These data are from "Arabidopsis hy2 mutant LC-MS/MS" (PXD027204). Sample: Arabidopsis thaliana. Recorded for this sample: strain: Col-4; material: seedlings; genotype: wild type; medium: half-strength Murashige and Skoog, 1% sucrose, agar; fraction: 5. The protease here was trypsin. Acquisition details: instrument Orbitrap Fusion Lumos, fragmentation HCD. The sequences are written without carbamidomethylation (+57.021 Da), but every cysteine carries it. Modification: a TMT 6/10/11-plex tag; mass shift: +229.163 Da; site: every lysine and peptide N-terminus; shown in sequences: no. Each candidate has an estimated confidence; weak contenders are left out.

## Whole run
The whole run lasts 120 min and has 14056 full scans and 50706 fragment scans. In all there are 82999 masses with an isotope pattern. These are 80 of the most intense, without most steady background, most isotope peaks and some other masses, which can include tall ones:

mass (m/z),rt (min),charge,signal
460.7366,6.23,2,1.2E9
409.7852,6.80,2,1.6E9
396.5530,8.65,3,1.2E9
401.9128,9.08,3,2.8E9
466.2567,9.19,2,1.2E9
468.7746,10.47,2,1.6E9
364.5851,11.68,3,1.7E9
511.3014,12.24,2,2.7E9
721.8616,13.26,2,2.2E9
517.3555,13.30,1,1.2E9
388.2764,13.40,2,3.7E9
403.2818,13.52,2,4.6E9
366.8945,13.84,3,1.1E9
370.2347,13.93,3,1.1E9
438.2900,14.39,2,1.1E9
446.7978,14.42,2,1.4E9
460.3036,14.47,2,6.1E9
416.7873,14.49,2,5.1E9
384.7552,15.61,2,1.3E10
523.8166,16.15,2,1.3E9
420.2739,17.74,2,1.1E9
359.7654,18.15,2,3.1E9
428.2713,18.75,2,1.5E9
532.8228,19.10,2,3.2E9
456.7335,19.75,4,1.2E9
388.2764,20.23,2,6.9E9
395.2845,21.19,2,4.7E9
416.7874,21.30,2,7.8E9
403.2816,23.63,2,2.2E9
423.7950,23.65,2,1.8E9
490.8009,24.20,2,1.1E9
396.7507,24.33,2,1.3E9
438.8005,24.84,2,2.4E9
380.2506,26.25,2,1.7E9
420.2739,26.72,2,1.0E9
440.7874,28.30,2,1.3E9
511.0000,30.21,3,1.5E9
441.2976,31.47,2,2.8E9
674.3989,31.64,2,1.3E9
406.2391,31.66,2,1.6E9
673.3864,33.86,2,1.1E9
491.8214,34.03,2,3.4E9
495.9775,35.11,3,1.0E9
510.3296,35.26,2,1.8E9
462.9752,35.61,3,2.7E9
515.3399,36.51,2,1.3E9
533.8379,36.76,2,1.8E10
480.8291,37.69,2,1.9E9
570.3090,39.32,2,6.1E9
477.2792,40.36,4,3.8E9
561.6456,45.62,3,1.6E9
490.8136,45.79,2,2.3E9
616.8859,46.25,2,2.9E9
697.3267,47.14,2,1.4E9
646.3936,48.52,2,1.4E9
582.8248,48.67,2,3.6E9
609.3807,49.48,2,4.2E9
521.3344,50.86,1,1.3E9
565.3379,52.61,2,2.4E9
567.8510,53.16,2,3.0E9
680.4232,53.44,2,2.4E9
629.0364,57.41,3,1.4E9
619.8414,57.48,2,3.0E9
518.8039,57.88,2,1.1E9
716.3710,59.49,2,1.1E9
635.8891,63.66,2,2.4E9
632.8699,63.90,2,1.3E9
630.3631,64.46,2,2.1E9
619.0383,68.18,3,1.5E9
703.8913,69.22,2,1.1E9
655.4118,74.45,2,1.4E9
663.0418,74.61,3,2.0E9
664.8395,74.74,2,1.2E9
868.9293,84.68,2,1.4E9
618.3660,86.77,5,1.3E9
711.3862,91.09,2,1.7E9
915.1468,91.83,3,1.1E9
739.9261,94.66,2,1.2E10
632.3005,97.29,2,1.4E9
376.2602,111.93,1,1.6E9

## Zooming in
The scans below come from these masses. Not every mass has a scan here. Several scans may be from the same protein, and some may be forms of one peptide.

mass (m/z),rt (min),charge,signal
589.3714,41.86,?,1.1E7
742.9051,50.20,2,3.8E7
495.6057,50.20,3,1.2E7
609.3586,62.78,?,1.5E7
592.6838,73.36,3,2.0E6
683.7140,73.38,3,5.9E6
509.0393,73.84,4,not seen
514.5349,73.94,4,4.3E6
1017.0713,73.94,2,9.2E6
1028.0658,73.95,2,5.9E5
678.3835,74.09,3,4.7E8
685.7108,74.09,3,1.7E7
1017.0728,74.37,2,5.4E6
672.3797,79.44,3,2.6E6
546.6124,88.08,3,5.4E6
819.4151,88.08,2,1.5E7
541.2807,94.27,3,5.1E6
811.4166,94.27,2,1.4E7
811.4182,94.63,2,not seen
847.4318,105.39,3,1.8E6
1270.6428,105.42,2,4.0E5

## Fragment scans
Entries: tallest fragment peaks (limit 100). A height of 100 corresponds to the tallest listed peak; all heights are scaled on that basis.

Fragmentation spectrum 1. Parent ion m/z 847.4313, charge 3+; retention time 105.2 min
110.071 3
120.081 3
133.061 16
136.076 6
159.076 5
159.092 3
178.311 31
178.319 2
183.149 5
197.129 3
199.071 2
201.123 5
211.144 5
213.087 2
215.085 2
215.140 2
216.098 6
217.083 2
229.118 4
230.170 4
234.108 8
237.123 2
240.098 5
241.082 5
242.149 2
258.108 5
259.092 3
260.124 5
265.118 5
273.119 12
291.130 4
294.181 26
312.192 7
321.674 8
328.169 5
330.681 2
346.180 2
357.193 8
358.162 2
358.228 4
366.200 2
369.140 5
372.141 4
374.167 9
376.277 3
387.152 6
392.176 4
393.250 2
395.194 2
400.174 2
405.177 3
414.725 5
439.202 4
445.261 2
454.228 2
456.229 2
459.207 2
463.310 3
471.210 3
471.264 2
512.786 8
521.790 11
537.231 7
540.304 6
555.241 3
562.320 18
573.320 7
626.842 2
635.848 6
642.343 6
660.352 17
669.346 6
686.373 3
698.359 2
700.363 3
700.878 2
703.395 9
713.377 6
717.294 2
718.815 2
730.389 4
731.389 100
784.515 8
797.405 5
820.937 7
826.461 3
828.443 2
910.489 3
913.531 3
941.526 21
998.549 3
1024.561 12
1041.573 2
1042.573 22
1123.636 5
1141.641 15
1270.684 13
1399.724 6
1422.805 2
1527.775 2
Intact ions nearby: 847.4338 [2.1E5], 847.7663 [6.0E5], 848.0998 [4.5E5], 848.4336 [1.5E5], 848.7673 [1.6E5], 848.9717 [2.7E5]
Possible sequences:
1. QSQSAPLTVEEQIMTIYTGTN [99%]
Fragment ions:
133.061 → y1
136.076 → imm Y
159.076 → internal SA
183.149 → internal PL-CO
197.129 → internal LT-H2O
201.123 → internal TV
211.144 → internal PL
215.140 → internal LT
216.098 → y2-H2O
217.083 → y2-NH3
229.118 → internal VE
230.170 → cleaved tag
234.108 → y2
237.123 → internal YT-CO
240.098 → internal EQ-H2O
241.082 → internal EE-H2O
242.149 → internal QI
258.108 → internal EQ
259.092 → internal EE
260.124 → internal TGT
265.118 → internal YT
273.119 → y3-H2O
291.130 → y3
294.181 → internal PLT-H2O
312.192 → internal PLT
328.169 → internal IMT-H2O
346.180 → internal IMT
358.162 → internal VEE
358.228 → b1
369.140 → internal EEQ-H2O
374.167 → y4-H2O
387.152 → internal EEQ
392.176 → y4
445.261 → b2
459.207 → internal TVEE
537.231 → y5-H2O
540.304 → internal PLTVE
555.241 → y5
573.320 → b3
642.343 → b4-H2O
660.352 → b4
669.346 → internal PLTVEE
703.395 → a5
713.377 → b5-H2O
731.389 → b5
828.443 → b6
913.531 → a7
941.526 → b7
1024.561 → b8-H2O
1042.573 → b8
1123.636 → b9-H2O
1141.641 → b9
1270.684 → b10
1399.724 → b11
1527.775 → b12

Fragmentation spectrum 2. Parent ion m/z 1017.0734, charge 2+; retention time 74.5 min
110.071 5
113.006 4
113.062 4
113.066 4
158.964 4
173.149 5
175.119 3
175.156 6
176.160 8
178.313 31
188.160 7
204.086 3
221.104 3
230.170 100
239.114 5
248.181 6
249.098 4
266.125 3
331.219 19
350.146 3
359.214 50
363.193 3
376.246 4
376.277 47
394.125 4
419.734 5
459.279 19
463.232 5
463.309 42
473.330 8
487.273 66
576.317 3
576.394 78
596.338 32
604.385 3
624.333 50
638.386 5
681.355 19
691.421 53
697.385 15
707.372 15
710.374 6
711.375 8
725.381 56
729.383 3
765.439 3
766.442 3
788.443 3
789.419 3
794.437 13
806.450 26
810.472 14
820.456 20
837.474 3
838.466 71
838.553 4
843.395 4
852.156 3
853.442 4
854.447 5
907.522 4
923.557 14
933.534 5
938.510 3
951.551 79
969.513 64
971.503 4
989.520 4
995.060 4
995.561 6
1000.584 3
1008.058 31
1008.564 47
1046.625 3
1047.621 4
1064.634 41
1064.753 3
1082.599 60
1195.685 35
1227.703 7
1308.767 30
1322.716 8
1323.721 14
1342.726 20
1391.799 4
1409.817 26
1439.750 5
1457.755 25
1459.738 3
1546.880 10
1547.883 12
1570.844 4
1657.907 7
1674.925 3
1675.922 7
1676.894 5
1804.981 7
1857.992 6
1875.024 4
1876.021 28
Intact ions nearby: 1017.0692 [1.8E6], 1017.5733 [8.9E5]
Possible sequences:
1. EQHTLIIYDDLSK [99%]
Fragment ions:
110.071 → imm H
221.104 → internal HT-H2O
230.170 → cleaved tag
239.114 → internal HT
266.125 → internal QH
331.219 → a1
359.214 → b1
376.277 → y1
394.125 → internal YDD
459.279 → a2
463.309 → y2
487.273 → b2
576.394 → y3
596.338 → a3
624.333 → b3
691.421 → y4
697.385 → a4
707.372 → b4-H2O
725.381 → b4
729.383 → b10²⁺
788.443 → y5-H2O
789.419 → y5-NH3
806.450 → y5
810.472 → a5
820.456 → b5-H2O
838.466 → b5
923.557 → a6
933.534 → b6-H2O
951.551 → b6
969.513 → y6
1008.564 → prec-NH3²⁺
1046.625 → b7-H2O
1047.621 → b7-H2O iso1
1064.634 → b7
1082.599 → y7
1195.685 → y8
1227.703 → b8
1308.767 → y9
1342.726 → b9
1391.799 → y10-H2O
1409.817 → y10
1439.750 → b10-H2O
1457.755 → b10
1546.880 → y11
1547.883 → y11 iso1
1570.844 → b11
1657.907 → y12-NH3
1674.925 → y12

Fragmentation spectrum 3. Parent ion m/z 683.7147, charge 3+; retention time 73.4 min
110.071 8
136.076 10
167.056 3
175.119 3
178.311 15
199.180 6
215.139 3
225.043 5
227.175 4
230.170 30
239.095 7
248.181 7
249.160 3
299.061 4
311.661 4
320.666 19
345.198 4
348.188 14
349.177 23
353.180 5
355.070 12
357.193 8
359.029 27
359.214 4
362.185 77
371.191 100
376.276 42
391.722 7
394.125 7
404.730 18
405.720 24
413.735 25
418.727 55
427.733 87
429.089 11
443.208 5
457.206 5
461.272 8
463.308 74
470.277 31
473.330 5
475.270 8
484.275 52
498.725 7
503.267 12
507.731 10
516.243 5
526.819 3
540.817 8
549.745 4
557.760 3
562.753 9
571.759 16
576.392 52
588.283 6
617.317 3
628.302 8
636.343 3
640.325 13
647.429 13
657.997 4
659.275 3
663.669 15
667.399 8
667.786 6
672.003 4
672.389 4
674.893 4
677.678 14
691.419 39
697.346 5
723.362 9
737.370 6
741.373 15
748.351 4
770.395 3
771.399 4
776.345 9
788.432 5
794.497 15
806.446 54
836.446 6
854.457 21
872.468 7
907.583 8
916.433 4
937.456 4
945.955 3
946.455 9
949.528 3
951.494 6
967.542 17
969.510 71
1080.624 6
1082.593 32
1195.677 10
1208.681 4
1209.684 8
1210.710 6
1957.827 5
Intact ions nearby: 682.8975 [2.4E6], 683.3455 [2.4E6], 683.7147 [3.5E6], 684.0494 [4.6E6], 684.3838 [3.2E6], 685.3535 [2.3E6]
Possible sequences:
1. EQH[+15.9949]TLIIYDDLSK [40%]
Fragment ions:
110.071 → imm H
136.076 → imm Y
199.180 → internal LI-CO
215.139 → internal TL
227.175 → internal LI
230.170 → cleaved tag
311.661 → b3-H2O²⁺
320.666 → b3²⁺
359.214 → b1
362.185 → b4-H2O²⁺
371.191 → b4²⁺
376.276 → y1
394.125 → internal YDD
418.727 → b5-H2O²⁺
427.733 → b5²⁺
463.308 → y2
475.270 → b6-H2O²⁺
484.275 → b6²⁺
540.817 → b7²⁺
576.392 → y3
640.325 → b3
691.419 → y4
723.362 → b4-H2O
737.370 → b10²⁺
741.373 → b4
788.432 → y5-H2O
806.446 → y5
836.446 → b5-H2O
854.457 → b5
949.528 → b6-H2O
951.494 → y6-H2O
967.542 → b6
969.510 → y6
1080.624 → b7
1082.593 → y7
1195.677 → y8

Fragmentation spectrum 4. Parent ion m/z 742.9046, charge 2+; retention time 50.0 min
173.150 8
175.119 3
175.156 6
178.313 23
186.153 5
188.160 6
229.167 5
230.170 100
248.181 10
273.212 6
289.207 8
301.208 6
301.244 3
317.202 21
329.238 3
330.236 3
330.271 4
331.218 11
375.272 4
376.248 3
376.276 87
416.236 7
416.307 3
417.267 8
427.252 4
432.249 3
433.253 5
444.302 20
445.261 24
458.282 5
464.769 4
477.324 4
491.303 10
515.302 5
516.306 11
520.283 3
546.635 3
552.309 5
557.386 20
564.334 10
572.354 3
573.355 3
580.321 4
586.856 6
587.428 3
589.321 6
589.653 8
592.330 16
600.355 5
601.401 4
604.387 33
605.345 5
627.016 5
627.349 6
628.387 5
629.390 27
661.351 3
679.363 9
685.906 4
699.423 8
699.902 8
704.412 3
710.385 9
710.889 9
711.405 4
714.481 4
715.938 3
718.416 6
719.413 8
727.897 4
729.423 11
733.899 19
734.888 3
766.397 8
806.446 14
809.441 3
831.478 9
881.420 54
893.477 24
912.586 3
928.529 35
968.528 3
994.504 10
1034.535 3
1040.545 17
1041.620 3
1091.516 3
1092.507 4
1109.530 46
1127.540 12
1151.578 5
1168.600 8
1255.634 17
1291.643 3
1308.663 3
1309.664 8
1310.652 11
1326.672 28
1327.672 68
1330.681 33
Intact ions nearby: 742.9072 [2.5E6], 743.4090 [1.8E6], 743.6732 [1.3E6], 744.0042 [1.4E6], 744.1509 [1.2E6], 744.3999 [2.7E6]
Possible sequences:
1. SQFSSDLDK [99%]
Fragment ions:
230.170 → cleaved tag
289.207 → a1
317.202 → b1
376.276 → y1
417.267 → a2
427.252 → b2-H2O
445.261 → b2
491.303 → y2
564.334 → a3
592.330 → b3
604.387 → y3
661.351 → b4-H2O
679.363 → b4
719.413 → y4
733.899 → prec-H2O²⁺
766.397 → b5
806.446 → y5
881.420 → b6
893.477 → y6
994.504 → b7
1040.545 → y7
1091.516 → b8-H2O
1092.507 → b8-NH3
1109.530 → b8
1151.578 → y8-NH3
1168.600 → y8

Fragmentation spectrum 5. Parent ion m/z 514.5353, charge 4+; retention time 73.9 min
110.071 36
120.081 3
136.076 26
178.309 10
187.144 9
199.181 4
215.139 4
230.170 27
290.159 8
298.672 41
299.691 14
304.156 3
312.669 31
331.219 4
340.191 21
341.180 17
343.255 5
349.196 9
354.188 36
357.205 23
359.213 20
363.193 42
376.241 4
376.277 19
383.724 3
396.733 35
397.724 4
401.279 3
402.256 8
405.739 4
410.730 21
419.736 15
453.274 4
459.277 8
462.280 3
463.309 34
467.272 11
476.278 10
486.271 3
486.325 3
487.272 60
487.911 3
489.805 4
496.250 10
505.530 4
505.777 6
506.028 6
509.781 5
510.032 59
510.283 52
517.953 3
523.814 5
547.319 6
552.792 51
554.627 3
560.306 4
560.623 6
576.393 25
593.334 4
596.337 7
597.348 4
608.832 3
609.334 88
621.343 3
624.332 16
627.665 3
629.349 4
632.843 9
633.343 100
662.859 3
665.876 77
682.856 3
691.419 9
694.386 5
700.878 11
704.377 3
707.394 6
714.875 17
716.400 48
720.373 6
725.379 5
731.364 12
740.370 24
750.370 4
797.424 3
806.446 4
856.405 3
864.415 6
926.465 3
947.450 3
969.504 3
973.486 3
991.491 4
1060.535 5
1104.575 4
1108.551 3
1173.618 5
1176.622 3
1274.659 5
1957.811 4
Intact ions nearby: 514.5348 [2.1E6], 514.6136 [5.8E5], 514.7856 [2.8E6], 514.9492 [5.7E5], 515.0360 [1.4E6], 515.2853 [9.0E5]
Possible sequences: not identified

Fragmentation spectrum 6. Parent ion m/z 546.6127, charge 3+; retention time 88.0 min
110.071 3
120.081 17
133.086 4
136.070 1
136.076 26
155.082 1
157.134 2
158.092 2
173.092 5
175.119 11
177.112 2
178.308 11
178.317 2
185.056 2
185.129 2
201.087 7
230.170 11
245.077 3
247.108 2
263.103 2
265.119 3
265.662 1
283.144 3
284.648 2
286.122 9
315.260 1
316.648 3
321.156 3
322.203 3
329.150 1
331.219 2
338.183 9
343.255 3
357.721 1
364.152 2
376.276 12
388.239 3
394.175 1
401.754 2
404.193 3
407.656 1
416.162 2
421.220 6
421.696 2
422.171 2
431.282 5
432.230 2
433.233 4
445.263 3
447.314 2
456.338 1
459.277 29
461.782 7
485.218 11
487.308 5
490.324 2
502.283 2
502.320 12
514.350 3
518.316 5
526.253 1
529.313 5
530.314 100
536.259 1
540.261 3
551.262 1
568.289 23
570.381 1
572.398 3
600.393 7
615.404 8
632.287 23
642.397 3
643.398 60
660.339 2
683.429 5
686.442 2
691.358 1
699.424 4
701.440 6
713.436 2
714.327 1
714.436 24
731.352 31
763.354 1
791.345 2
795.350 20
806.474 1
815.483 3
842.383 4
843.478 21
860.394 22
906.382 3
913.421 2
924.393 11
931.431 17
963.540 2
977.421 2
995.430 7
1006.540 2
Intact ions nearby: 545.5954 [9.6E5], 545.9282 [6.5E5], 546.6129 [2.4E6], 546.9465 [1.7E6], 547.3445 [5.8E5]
Possible sequences:
1. TGAALAEYFM[+15.9949]YR [99%]
Fragment ions:
120.081 → imm F
136.076 → imm Y
157.134 → internal AL-CO
158.092 → y1-NH3
173.092 → internal AE-CO
175.119 → y1
185.129 → internal AL
201.087 → internal AE
230.170 → cleaved tag
284.648 → y4-CH4SO²⁺
316.648 → y4²⁺
321.156 → y2-NH3
331.219 → b1
338.183 → y2
364.152 → internal AEY
388.239 → b2
421.220 → y3-CH4SO
431.282 → a3
459.277 → b3
485.218 → y3
502.320 → a4
530.314 → b4
568.289 → y4-CH4SO
615.404 → a5
632.287 → y4
643.398 → b5
686.442 → a6
714.436 → b6
731.352 → y5-CH4SO
795.350 → y5
815.483 → a7
843.478 → b7
860.394 → y6-CH4SO
906.382 → y6-H2O
924.393 → y6
931.431 → y7-CH4SO
977.421 → y7-H2O
995.430 → y7
1006.540 → b8

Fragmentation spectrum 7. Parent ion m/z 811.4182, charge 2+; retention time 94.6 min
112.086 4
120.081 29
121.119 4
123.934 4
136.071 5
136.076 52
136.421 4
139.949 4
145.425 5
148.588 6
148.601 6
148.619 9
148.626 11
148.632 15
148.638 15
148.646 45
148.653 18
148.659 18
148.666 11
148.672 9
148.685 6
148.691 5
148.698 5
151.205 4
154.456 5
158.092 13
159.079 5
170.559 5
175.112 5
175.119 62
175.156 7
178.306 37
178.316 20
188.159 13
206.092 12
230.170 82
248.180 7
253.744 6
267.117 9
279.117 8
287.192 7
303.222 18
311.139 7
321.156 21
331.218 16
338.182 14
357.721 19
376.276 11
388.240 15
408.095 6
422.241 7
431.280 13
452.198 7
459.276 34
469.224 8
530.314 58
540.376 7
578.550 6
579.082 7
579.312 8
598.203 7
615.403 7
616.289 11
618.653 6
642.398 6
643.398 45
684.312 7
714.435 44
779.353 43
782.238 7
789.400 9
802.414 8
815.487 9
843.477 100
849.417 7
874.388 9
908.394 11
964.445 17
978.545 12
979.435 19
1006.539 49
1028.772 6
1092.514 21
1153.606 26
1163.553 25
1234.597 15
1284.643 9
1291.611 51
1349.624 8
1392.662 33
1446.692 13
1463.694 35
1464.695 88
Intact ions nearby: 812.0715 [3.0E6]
Against scan 6, the neutral mass is about 15.99 Da lighter. The peaks in common include scan 6's b3, b4, b5, b6, b7, b8, y1 and y2. Moved by the same mass: scan 6's y3 to 469.224, y4 to 616.289, y5 to 779.353, y6 to 908.394, y7 to 979.435.
Possible sequences:
1. TGAALAEYFMYR [99%]
Fragment ions:
112.086 → imm R-NH3
120.081 → imm F
136.076 → imm Y
158.092 → y1-NH3
175.119 → y1
230.170 → cleaved tag
279.117 → internal FM
303.222 → a1
311.139 → internal YF
321.156 → y2-NH3
331.218 → b1
338.182 → y2
388.240 → b2
431.280 → a3
452.198 → y3-NH3
459.276 → b3
469.224 → y3
530.314 → b4
615.403 → a5
616.289 → y4
643.398 → b5
714.435 → b6
779.353 → y5
802.414 → prec-H2O²⁺
815.487 → a7
843.477 → b7
908.394 → y6
978.545 → a8
979.435 → y7
1006.539 → b8
1092.514 → y8
1153.606 → b9
1163.553 → y9
1234.597 → y10
1284.643 → b10
1291.611 → y11

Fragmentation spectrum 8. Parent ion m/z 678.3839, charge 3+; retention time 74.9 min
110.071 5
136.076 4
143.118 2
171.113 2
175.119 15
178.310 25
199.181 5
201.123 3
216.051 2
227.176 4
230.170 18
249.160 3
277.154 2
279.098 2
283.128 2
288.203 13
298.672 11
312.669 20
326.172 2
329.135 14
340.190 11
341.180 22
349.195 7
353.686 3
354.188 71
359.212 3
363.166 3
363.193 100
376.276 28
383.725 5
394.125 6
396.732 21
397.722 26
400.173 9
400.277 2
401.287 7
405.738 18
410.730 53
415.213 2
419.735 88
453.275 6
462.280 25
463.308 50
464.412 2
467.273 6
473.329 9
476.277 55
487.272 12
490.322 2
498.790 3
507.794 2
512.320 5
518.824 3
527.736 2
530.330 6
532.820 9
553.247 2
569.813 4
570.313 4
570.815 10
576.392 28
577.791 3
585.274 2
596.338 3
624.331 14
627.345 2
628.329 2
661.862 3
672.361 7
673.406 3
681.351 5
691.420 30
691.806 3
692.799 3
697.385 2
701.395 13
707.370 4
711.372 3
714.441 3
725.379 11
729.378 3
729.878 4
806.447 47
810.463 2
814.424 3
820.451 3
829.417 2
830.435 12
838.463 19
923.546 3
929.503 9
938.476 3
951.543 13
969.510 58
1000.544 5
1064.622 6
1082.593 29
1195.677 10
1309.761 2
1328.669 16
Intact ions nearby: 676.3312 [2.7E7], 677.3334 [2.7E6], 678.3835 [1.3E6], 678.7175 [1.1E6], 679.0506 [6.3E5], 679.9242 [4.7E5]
The same neutral mass as scan 2, in a different charge state and at about the same time. The peaks in common include scan 2's y1, y2, y3, y4, y5, y6, y7 and y8.
Possible sequences:
1. EQHTLIIYDDLSK [99%]
Fragment ions:
110.071 → imm H
136.076 → imm Y
199.181 → internal LI-CO
201.123 → internal LS
227.176 → internal LI
230.170 → cleaved tag
249.160 → internal IY-CO
277.154 → internal IY
279.098 → internal YD
312.669 → b3²⁺
354.188 → b4-H2O²⁺
359.212 → b1
363.193 → b4²⁺
376.276 → y1
394.125 → internal YDD
410.730 → b5-H2O²⁺
419.735 → b5²⁺
463.308 → y2
467.273 → b6-H2O²⁺
476.277 → b6²⁺
487.272 → b2
532.820 → b7²⁺
576.392 → y3
596.338 → a3
624.331 → b3
673.406 → y4-H2O
691.420 → y4
697.385 → a4
707.370 → b4-H2O
725.379 → b4
729.378 → b10²⁺
729.878 → b10²⁺ iso1
806.447 → y5
810.463 → a5
820.451 → b5-H2O
838.463 → b5
923.546 → a6
951.543 → b6
969.510 → y6
1064.622 → b7
1082.593 → y7
1195.677 → y8

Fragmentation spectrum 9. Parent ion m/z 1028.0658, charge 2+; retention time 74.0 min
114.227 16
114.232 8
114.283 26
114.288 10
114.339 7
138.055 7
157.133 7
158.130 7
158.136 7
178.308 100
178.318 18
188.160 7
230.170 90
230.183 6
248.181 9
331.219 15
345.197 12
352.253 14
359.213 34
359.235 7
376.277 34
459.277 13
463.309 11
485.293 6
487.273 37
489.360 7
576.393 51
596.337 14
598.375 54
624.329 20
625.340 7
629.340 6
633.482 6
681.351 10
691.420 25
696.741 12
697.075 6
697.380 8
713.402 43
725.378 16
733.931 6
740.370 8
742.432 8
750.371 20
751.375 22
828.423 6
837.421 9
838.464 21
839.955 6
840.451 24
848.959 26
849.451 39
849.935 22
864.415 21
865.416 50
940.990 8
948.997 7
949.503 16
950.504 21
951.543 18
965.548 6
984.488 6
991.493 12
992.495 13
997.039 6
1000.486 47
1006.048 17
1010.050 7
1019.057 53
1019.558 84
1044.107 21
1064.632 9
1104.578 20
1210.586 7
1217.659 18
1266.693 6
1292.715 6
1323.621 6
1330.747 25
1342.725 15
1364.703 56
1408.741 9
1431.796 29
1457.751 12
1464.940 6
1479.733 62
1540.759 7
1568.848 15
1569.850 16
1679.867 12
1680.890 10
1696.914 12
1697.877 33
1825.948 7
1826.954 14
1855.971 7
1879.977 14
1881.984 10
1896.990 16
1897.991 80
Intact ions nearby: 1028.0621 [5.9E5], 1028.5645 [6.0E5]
Relative to scan 2, this peptide measures about 21.98 Da heavier. The peaks in common include scan 2's b4, b5, b6, b7, y1, y2, y3 and y4. Moved by the same mass, divided by the ion's charge: that scan's b9 to 1364.703, b10 to 1479.733, b10²⁺ to 740.370, y5 to 828.423, y6 to 991.493.
Possible sequences:
1. EQHTLIIYDDLSK with a sodium ion in place of a proton (+21.982 Da) (unlocalised) [90%]
Fragment ions:
230.170 → cleaved tag
331.219 → a1
359.213 → b1
376.277 → y1
459.277 → a2
463.309 → y2
487.273 → b2
576.393 → y3
596.337 → a3
624.329 → b3
691.420 → y4
697.380 → a4
725.378 → b4
740.370 → b10²⁺
828.423 → y5
838.464 → b5
839.955 → y12-H2O²⁺
840.451 → y12-NH3²⁺
848.959 → y12²⁺
951.543 → b6
991.493 → y6
992.495 → y6 iso1
1019.057 → prec-H2O²⁺
1019.558 → prec-NH3²⁺
1064.632 → b7
1104.578 → y7
1217.659 → y8
1330.747 → y9
1364.703 → b9
1431.796 → y10
1479.733 → b10
1568.848 → y11
1569.850 → y11 iso1
1696.914 → y12

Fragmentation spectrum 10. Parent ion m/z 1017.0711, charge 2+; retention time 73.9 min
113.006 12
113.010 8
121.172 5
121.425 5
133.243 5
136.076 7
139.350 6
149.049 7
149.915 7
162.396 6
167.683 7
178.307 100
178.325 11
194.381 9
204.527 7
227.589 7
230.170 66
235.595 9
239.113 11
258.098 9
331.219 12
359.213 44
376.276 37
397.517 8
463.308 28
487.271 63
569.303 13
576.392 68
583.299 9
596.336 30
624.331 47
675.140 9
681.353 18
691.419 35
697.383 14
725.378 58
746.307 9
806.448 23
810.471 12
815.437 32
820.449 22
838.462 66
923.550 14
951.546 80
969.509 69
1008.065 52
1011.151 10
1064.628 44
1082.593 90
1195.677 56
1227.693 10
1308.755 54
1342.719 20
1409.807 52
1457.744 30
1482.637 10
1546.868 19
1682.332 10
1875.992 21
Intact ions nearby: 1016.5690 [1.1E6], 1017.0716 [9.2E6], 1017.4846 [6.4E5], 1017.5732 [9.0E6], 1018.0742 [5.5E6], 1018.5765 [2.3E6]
The same neutral mass as scan 8, in a different charge state. Recurring here: scan 8's y1, y2, y3, y4, y5, y6, y7 and y8.
Possible sequences:
1. EQHTLIIYDDLSK [99%]
Fragment ions:
136.076 → imm Y
230.170 → cleaved tag
239.113 → internal HT
331.219 → a1
359.213 → b1
376.276 → y1
463.308 → y2
487.271 → b2
576.392 → y3
596.336 → a3
624.331 → b3
691.419 → y4
697.383 → a4
725.378 → b4
806.448 → y5
810.471 → a5
820.449 → b5-H2O
838.462 → b5
923.550 → a6
951.546 → b6
969.509 → y6
1008.065 → prec-H2O²⁺
1064.628 → b7
1082.593 → y7
1195.677 → y8
1227.693 → b8
1308.755 → y9
1342.719 → b9
1409.807 → y10
1457.744 → b10
1546.868 → y11

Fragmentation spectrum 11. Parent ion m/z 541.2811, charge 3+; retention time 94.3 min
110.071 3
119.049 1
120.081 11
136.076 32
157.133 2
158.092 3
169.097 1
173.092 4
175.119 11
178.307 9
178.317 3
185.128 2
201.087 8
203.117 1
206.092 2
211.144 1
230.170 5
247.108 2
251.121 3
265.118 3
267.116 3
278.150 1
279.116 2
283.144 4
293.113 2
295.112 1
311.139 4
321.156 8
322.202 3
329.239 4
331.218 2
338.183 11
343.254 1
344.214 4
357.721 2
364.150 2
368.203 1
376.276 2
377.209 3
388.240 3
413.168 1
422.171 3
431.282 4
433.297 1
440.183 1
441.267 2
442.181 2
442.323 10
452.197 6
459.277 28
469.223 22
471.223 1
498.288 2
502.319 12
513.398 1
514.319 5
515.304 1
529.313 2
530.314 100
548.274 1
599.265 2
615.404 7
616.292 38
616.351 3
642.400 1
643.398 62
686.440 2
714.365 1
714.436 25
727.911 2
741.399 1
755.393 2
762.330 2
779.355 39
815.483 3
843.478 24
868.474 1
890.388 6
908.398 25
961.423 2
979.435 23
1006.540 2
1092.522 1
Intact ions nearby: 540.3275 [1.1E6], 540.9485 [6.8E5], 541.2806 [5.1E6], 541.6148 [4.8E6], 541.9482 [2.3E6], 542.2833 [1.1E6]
Same neutral mass as scan 7, at another charge and at about the same time. The peaks in common include that scan's y1, y2, y3, y4, y5, y6, y7 and y8.
Possible sequences:
1. TGAALAEYFMYR [99%]
Fragment ions:
120.081 → imm F
136.076 → imm Y
157.133 → internal AL-CO
158.092 → y1-NH3
173.092 → internal AE-CO
175.119 → y1
185.128 → internal AL
201.087 → internal AE
230.170 → cleaved tag
251.121 → internal FM-CO
265.118 → internal EY-CO
267.116 → internal MY-CO
279.116 → internal FM
283.144 → internal YF-CO
293.113 → internal EY
295.112 → internal MY
311.139 → internal YF
321.156 → y2-NH3
331.218 → b1
338.183 → y2
364.150 → internal AEY
388.240 → b2
422.171 → internal EYF-H2O
431.282 → a3
440.183 → internal EYF
441.267 → b3-H2O
442.181 → internal YFM
452.197 → y3-NH3
459.277 → b3
469.223 → y3
502.319 → a4
530.314 → b4
599.265 → y4-NH3
615.404 → a5
616.292 → y4
643.398 → b5
686.440 → a6
714.436 → b6
762.330 → y5-NH3
779.355 → y5
815.483 → a7
843.478 → b7
890.388 → y6-H2O
908.398 → y6
961.423 → y7-H2O
979.435 → y7
1006.540 → b8
1092.522 → y8

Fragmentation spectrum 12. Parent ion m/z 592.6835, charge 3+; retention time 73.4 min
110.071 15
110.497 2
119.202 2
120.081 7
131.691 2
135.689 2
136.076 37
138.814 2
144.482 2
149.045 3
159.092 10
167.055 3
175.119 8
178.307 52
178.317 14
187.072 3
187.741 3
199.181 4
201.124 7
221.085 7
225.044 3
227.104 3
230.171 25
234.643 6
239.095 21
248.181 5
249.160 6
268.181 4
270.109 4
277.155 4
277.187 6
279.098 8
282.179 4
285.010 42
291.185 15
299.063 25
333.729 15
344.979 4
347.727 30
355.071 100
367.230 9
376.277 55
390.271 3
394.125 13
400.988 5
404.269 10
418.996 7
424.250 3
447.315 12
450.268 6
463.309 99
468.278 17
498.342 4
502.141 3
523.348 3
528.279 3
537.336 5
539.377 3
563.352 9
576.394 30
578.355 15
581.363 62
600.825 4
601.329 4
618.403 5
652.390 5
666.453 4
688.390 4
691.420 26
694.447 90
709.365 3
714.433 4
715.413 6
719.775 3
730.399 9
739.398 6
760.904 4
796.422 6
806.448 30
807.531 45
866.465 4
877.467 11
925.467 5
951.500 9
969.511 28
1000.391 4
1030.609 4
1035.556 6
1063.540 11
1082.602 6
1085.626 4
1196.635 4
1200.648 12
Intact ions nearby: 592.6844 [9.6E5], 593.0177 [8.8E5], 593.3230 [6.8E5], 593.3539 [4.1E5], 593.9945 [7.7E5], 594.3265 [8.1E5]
Against scan 10, this peptide measures about 257.10 Da lighter. The peaks in common include that scan's y1, y2, y3, y4, y5, y6 and y7. Shifted by that mass: that scan's b3 to 367.230 (b1 here), b4 to 468.278 (b2 here), b5 to 581.363 (b3 here), b6 to 694.447 (b4 here), b7 to 807.531 (b5 here).
Possible sequences:
1. HTLIIYDDLSK [99%]
Fragment ions:
110.071 → imm H
136.076 → imm Y
201.124 → internal LS
230.171 → cleaved tag
234.643 → b2²⁺
249.160 → internal IY-CO
277.155 → internal IY
279.098 → internal YD
282.179 → b3-H2O²⁺
291.185 → b3²⁺
347.727 → b4²⁺
367.230 → b1
376.277 → y1
394.125 → internal YDD
404.269 → b5²⁺
450.268 → b2-H2O
463.309 → y2
468.278 → b2
563.352 → b3-H2O
576.394 → y3
581.363 → b3
600.825 → b8²⁺
601.329 → b8²⁺ iso1
666.453 → a4
691.420 → y4
694.447 → b4
806.448 → y5
807.531 → b5
951.500 → y6-H2O
969.511 → y6
1082.602 → y7
1085.626 → b7
1200.648 → b8

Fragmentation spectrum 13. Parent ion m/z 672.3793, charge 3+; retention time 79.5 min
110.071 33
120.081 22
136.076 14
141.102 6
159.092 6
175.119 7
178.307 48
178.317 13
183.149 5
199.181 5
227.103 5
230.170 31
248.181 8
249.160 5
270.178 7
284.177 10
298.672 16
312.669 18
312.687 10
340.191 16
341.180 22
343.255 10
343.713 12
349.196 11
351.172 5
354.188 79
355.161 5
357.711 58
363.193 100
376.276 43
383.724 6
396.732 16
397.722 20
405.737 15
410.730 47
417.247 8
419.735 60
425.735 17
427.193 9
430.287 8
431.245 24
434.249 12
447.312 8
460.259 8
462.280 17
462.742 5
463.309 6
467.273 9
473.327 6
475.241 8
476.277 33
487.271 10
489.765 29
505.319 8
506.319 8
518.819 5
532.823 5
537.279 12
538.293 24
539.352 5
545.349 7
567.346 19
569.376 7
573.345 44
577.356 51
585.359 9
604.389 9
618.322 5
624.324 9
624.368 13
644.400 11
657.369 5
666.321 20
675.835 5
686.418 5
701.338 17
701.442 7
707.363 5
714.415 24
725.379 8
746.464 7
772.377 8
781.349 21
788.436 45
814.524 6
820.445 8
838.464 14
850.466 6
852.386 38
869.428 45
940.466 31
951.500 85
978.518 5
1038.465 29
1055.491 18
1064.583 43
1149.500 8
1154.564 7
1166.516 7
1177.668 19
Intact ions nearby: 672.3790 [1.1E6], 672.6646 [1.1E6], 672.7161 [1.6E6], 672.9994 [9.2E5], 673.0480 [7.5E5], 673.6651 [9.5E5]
Possible sequences:
1. EQHTLIIYD[-18.0106]DLSK [45%]
2. EQHTLIIYDD[-18.0106]LSK [45%]
The fragments leave the site open.
Fragment ions, assuming the first:
110.071 → imm H
136.076 → imm Y
230.170 → cleaved tag
312.669 → b3²⁺
354.188 → b4-H2O²⁺
363.193 → b4²⁺
376.276 → y1
410.730 → b5-H2O²⁺
419.735 → b5²⁺
463.309 → y2
467.273 → b6-H2O²⁺
476.277 → b6²⁺
487.271 → b2
532.823 → b7²⁺
707.363 → b4-H2O
725.379 → b4
788.436 → y5
838.464 → b5
951.500 → y6
1064.583 → y7
1177.668 → y8

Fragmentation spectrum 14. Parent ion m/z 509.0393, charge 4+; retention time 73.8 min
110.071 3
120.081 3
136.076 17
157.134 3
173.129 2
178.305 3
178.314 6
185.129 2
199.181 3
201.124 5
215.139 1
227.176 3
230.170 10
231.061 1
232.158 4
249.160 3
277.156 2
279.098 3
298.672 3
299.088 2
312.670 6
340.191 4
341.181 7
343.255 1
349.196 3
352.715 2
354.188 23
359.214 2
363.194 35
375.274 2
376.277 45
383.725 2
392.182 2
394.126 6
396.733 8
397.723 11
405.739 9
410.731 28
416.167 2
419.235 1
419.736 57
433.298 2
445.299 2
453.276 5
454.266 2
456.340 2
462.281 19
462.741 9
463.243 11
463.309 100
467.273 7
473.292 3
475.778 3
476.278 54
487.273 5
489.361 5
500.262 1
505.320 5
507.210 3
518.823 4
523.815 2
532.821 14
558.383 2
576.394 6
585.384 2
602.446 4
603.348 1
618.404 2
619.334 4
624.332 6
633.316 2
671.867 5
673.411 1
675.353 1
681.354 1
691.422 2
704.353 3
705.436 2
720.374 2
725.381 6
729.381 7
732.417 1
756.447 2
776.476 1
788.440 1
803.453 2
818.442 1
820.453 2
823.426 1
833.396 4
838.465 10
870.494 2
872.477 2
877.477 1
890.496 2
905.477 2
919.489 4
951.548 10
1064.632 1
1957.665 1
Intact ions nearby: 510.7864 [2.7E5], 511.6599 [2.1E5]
The same neutral mass as scan 10, at another charge and at about the same time. The peaks in common include scan 10's b4, b5, b6, b7, y1, y2, y3 and y4.
Possible sequences:
1. EQHTLIIYDDLSK [99%]
Fragment ions:
110.071 → imm H
136.076 → imm Y
173.129 → internal LS-CO
199.181 → internal LI-CO
201.124 → internal LS
215.139 → internal TL
227.176 → internal LI
230.170 → cleaved tag
231.061 → internal DD
232.158 → y2²⁺
249.160 → internal IY-CO
277.156 → internal IY
279.098 → internal YD
312.670 → b3²⁺
354.188 → b4-H2O²⁺
359.214 → b1
363.194 → b4²⁺
376.277 → y1
392.182 → internal IYD
394.126 → internal YDD
410.731 → b5-H2O²⁺
419.736 → b5²⁺
445.299 → y2-H2O
463.309 → y2
467.273 → b6-H2O²⁺
476.278 → b6²⁺
487.273 → b2
507.210 → internal IYDD
523.815 → b7-H2O²⁺
532.821 → b7²⁺
558.383 → y3-H2O
576.394 → y3
624.332 → b3
671.867 → b9²⁺
673.411 → y4-H2O
691.422 → y4
720.374 → b10-H2O²⁺
725.381 → b4
729.381 → b10²⁺
788.440 → y5-H2O
820.453 → b5-H2O
838.465 → b5
951.548 → b6
1064.632 → b7

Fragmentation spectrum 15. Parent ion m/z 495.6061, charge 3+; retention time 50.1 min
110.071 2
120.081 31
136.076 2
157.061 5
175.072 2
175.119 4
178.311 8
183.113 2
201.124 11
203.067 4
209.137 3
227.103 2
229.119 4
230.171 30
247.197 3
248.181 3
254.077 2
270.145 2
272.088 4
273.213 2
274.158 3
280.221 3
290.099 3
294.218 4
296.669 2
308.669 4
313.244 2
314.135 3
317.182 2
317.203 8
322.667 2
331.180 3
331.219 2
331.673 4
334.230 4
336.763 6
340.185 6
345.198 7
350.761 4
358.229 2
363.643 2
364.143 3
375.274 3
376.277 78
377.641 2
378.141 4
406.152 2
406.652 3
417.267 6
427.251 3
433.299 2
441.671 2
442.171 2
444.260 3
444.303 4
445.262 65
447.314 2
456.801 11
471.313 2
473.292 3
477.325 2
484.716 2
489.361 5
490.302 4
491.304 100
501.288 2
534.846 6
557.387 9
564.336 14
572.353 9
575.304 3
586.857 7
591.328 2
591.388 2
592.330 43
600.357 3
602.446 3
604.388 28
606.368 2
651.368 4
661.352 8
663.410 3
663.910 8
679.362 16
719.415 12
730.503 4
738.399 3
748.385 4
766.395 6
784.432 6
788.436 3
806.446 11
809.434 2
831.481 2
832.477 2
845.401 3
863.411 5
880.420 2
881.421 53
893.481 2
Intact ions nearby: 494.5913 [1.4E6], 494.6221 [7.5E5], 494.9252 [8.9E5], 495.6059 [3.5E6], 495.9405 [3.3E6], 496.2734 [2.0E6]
The same neutral mass as scan 4, at another charge and at about the same time. The peaks in common include scan 4's b5, b6, y1, y2, y3, y4, y5 and y6.
Possible sequences:
1. SQFSSDLDK [99%]
Fragment ions:
120.081 → imm F
157.061 → internal SS-H2O
175.072 → internal SS
201.124 → internal DL-CO
203.067 → internal SD
229.119 → internal DL
230.171 → cleaved tag
272.088 → internal SSD-H2O
290.099 → internal SSD
317.203 → b1
376.277 → y1
417.267 → a2
427.251 → b2-H2O
445.262 → b2
473.292 → y2-H2O
491.304 → y2
564.336 → a3
575.304 → b3-NH3
592.330 → b3
604.388 → y3
651.368 → a4
661.352 → b4-H2O
679.362 → b4
719.415 → y4
738.399 → a5
748.385 → b5-H2O
766.395 → b5
788.436 → y5-H2O
806.446 → y5
863.411 → b6-H2O
881.421 → b6
893.481 → y6

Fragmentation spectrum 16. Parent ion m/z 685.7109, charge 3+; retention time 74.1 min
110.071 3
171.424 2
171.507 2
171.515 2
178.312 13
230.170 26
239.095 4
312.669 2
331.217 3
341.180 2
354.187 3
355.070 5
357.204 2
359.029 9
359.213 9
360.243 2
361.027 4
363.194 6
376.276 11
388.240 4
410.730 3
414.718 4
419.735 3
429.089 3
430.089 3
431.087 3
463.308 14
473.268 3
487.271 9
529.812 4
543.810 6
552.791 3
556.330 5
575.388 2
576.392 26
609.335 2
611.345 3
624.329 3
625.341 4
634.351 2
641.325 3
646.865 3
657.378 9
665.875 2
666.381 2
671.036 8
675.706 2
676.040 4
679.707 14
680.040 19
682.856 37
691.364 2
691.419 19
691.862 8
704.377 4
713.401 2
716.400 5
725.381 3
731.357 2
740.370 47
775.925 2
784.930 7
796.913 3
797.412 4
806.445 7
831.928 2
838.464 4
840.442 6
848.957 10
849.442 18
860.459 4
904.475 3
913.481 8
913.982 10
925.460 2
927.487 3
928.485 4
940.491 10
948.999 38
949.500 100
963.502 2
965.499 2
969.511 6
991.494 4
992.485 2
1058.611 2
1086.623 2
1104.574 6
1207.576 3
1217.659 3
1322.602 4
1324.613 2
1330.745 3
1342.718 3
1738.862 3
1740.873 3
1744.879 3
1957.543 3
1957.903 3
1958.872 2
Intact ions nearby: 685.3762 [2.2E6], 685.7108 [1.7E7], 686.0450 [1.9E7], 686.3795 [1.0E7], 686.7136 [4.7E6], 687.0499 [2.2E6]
Possible sequences: no peptide assigned

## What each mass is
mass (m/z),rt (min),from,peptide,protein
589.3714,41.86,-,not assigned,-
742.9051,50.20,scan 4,SQFSSDLDK,atpA
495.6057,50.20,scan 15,SQFSSDLDK,atpA
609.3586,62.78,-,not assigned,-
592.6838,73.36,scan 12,HTLIIYDDLSK,atpA
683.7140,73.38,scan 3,EQH[+15.9949]TLIIYDDLSK (only a guess),"atpA, if the peptide is right"
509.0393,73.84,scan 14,EQHTLIIYDDLSK,atpA
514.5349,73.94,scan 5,not assigned,-
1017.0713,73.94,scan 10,EQHTLIIYDDLSK,atpA
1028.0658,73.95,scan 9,EQHTLIIYDDLSK with a sodium ion in place of a proton (+21.982 Da); the site is not settled,atpA
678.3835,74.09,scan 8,EQHTLIIYDDLSK,atpA
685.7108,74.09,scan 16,not assigned,-
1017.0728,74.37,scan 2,EQHTLIIYDDLSK,atpA
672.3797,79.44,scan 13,EQHTLIIYD[-18.0106]DLSK (site uncertain),atpA
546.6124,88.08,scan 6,TGAALAEYFM[+15.9949]YR,atpA
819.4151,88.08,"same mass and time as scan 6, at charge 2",TGAALAEYFM[+15.9949]YR,atpA
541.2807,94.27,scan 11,TGAALAEYFMYR,atpA
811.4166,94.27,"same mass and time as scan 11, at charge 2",TGAALAEYFMYR,atpA
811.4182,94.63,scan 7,TGAALAEYFMYR,atpA
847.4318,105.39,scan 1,QSQSAPLTVEEQIMTIYTGTN,atpA
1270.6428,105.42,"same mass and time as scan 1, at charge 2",QSQSAPLTVEEQIMTIYTGTN,atpA

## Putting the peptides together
- Scans 1, 2, 4, 6, 7, 8, 9, 10, 11, 12, 13, 14 and 15: 5 peptides of ATP synthase subunit alpha, chloroplastic (atpA, P56757). These scans cover residues 242-266, 397-405 and 423-443 of its 507 residues. Scan 3 may belong here too.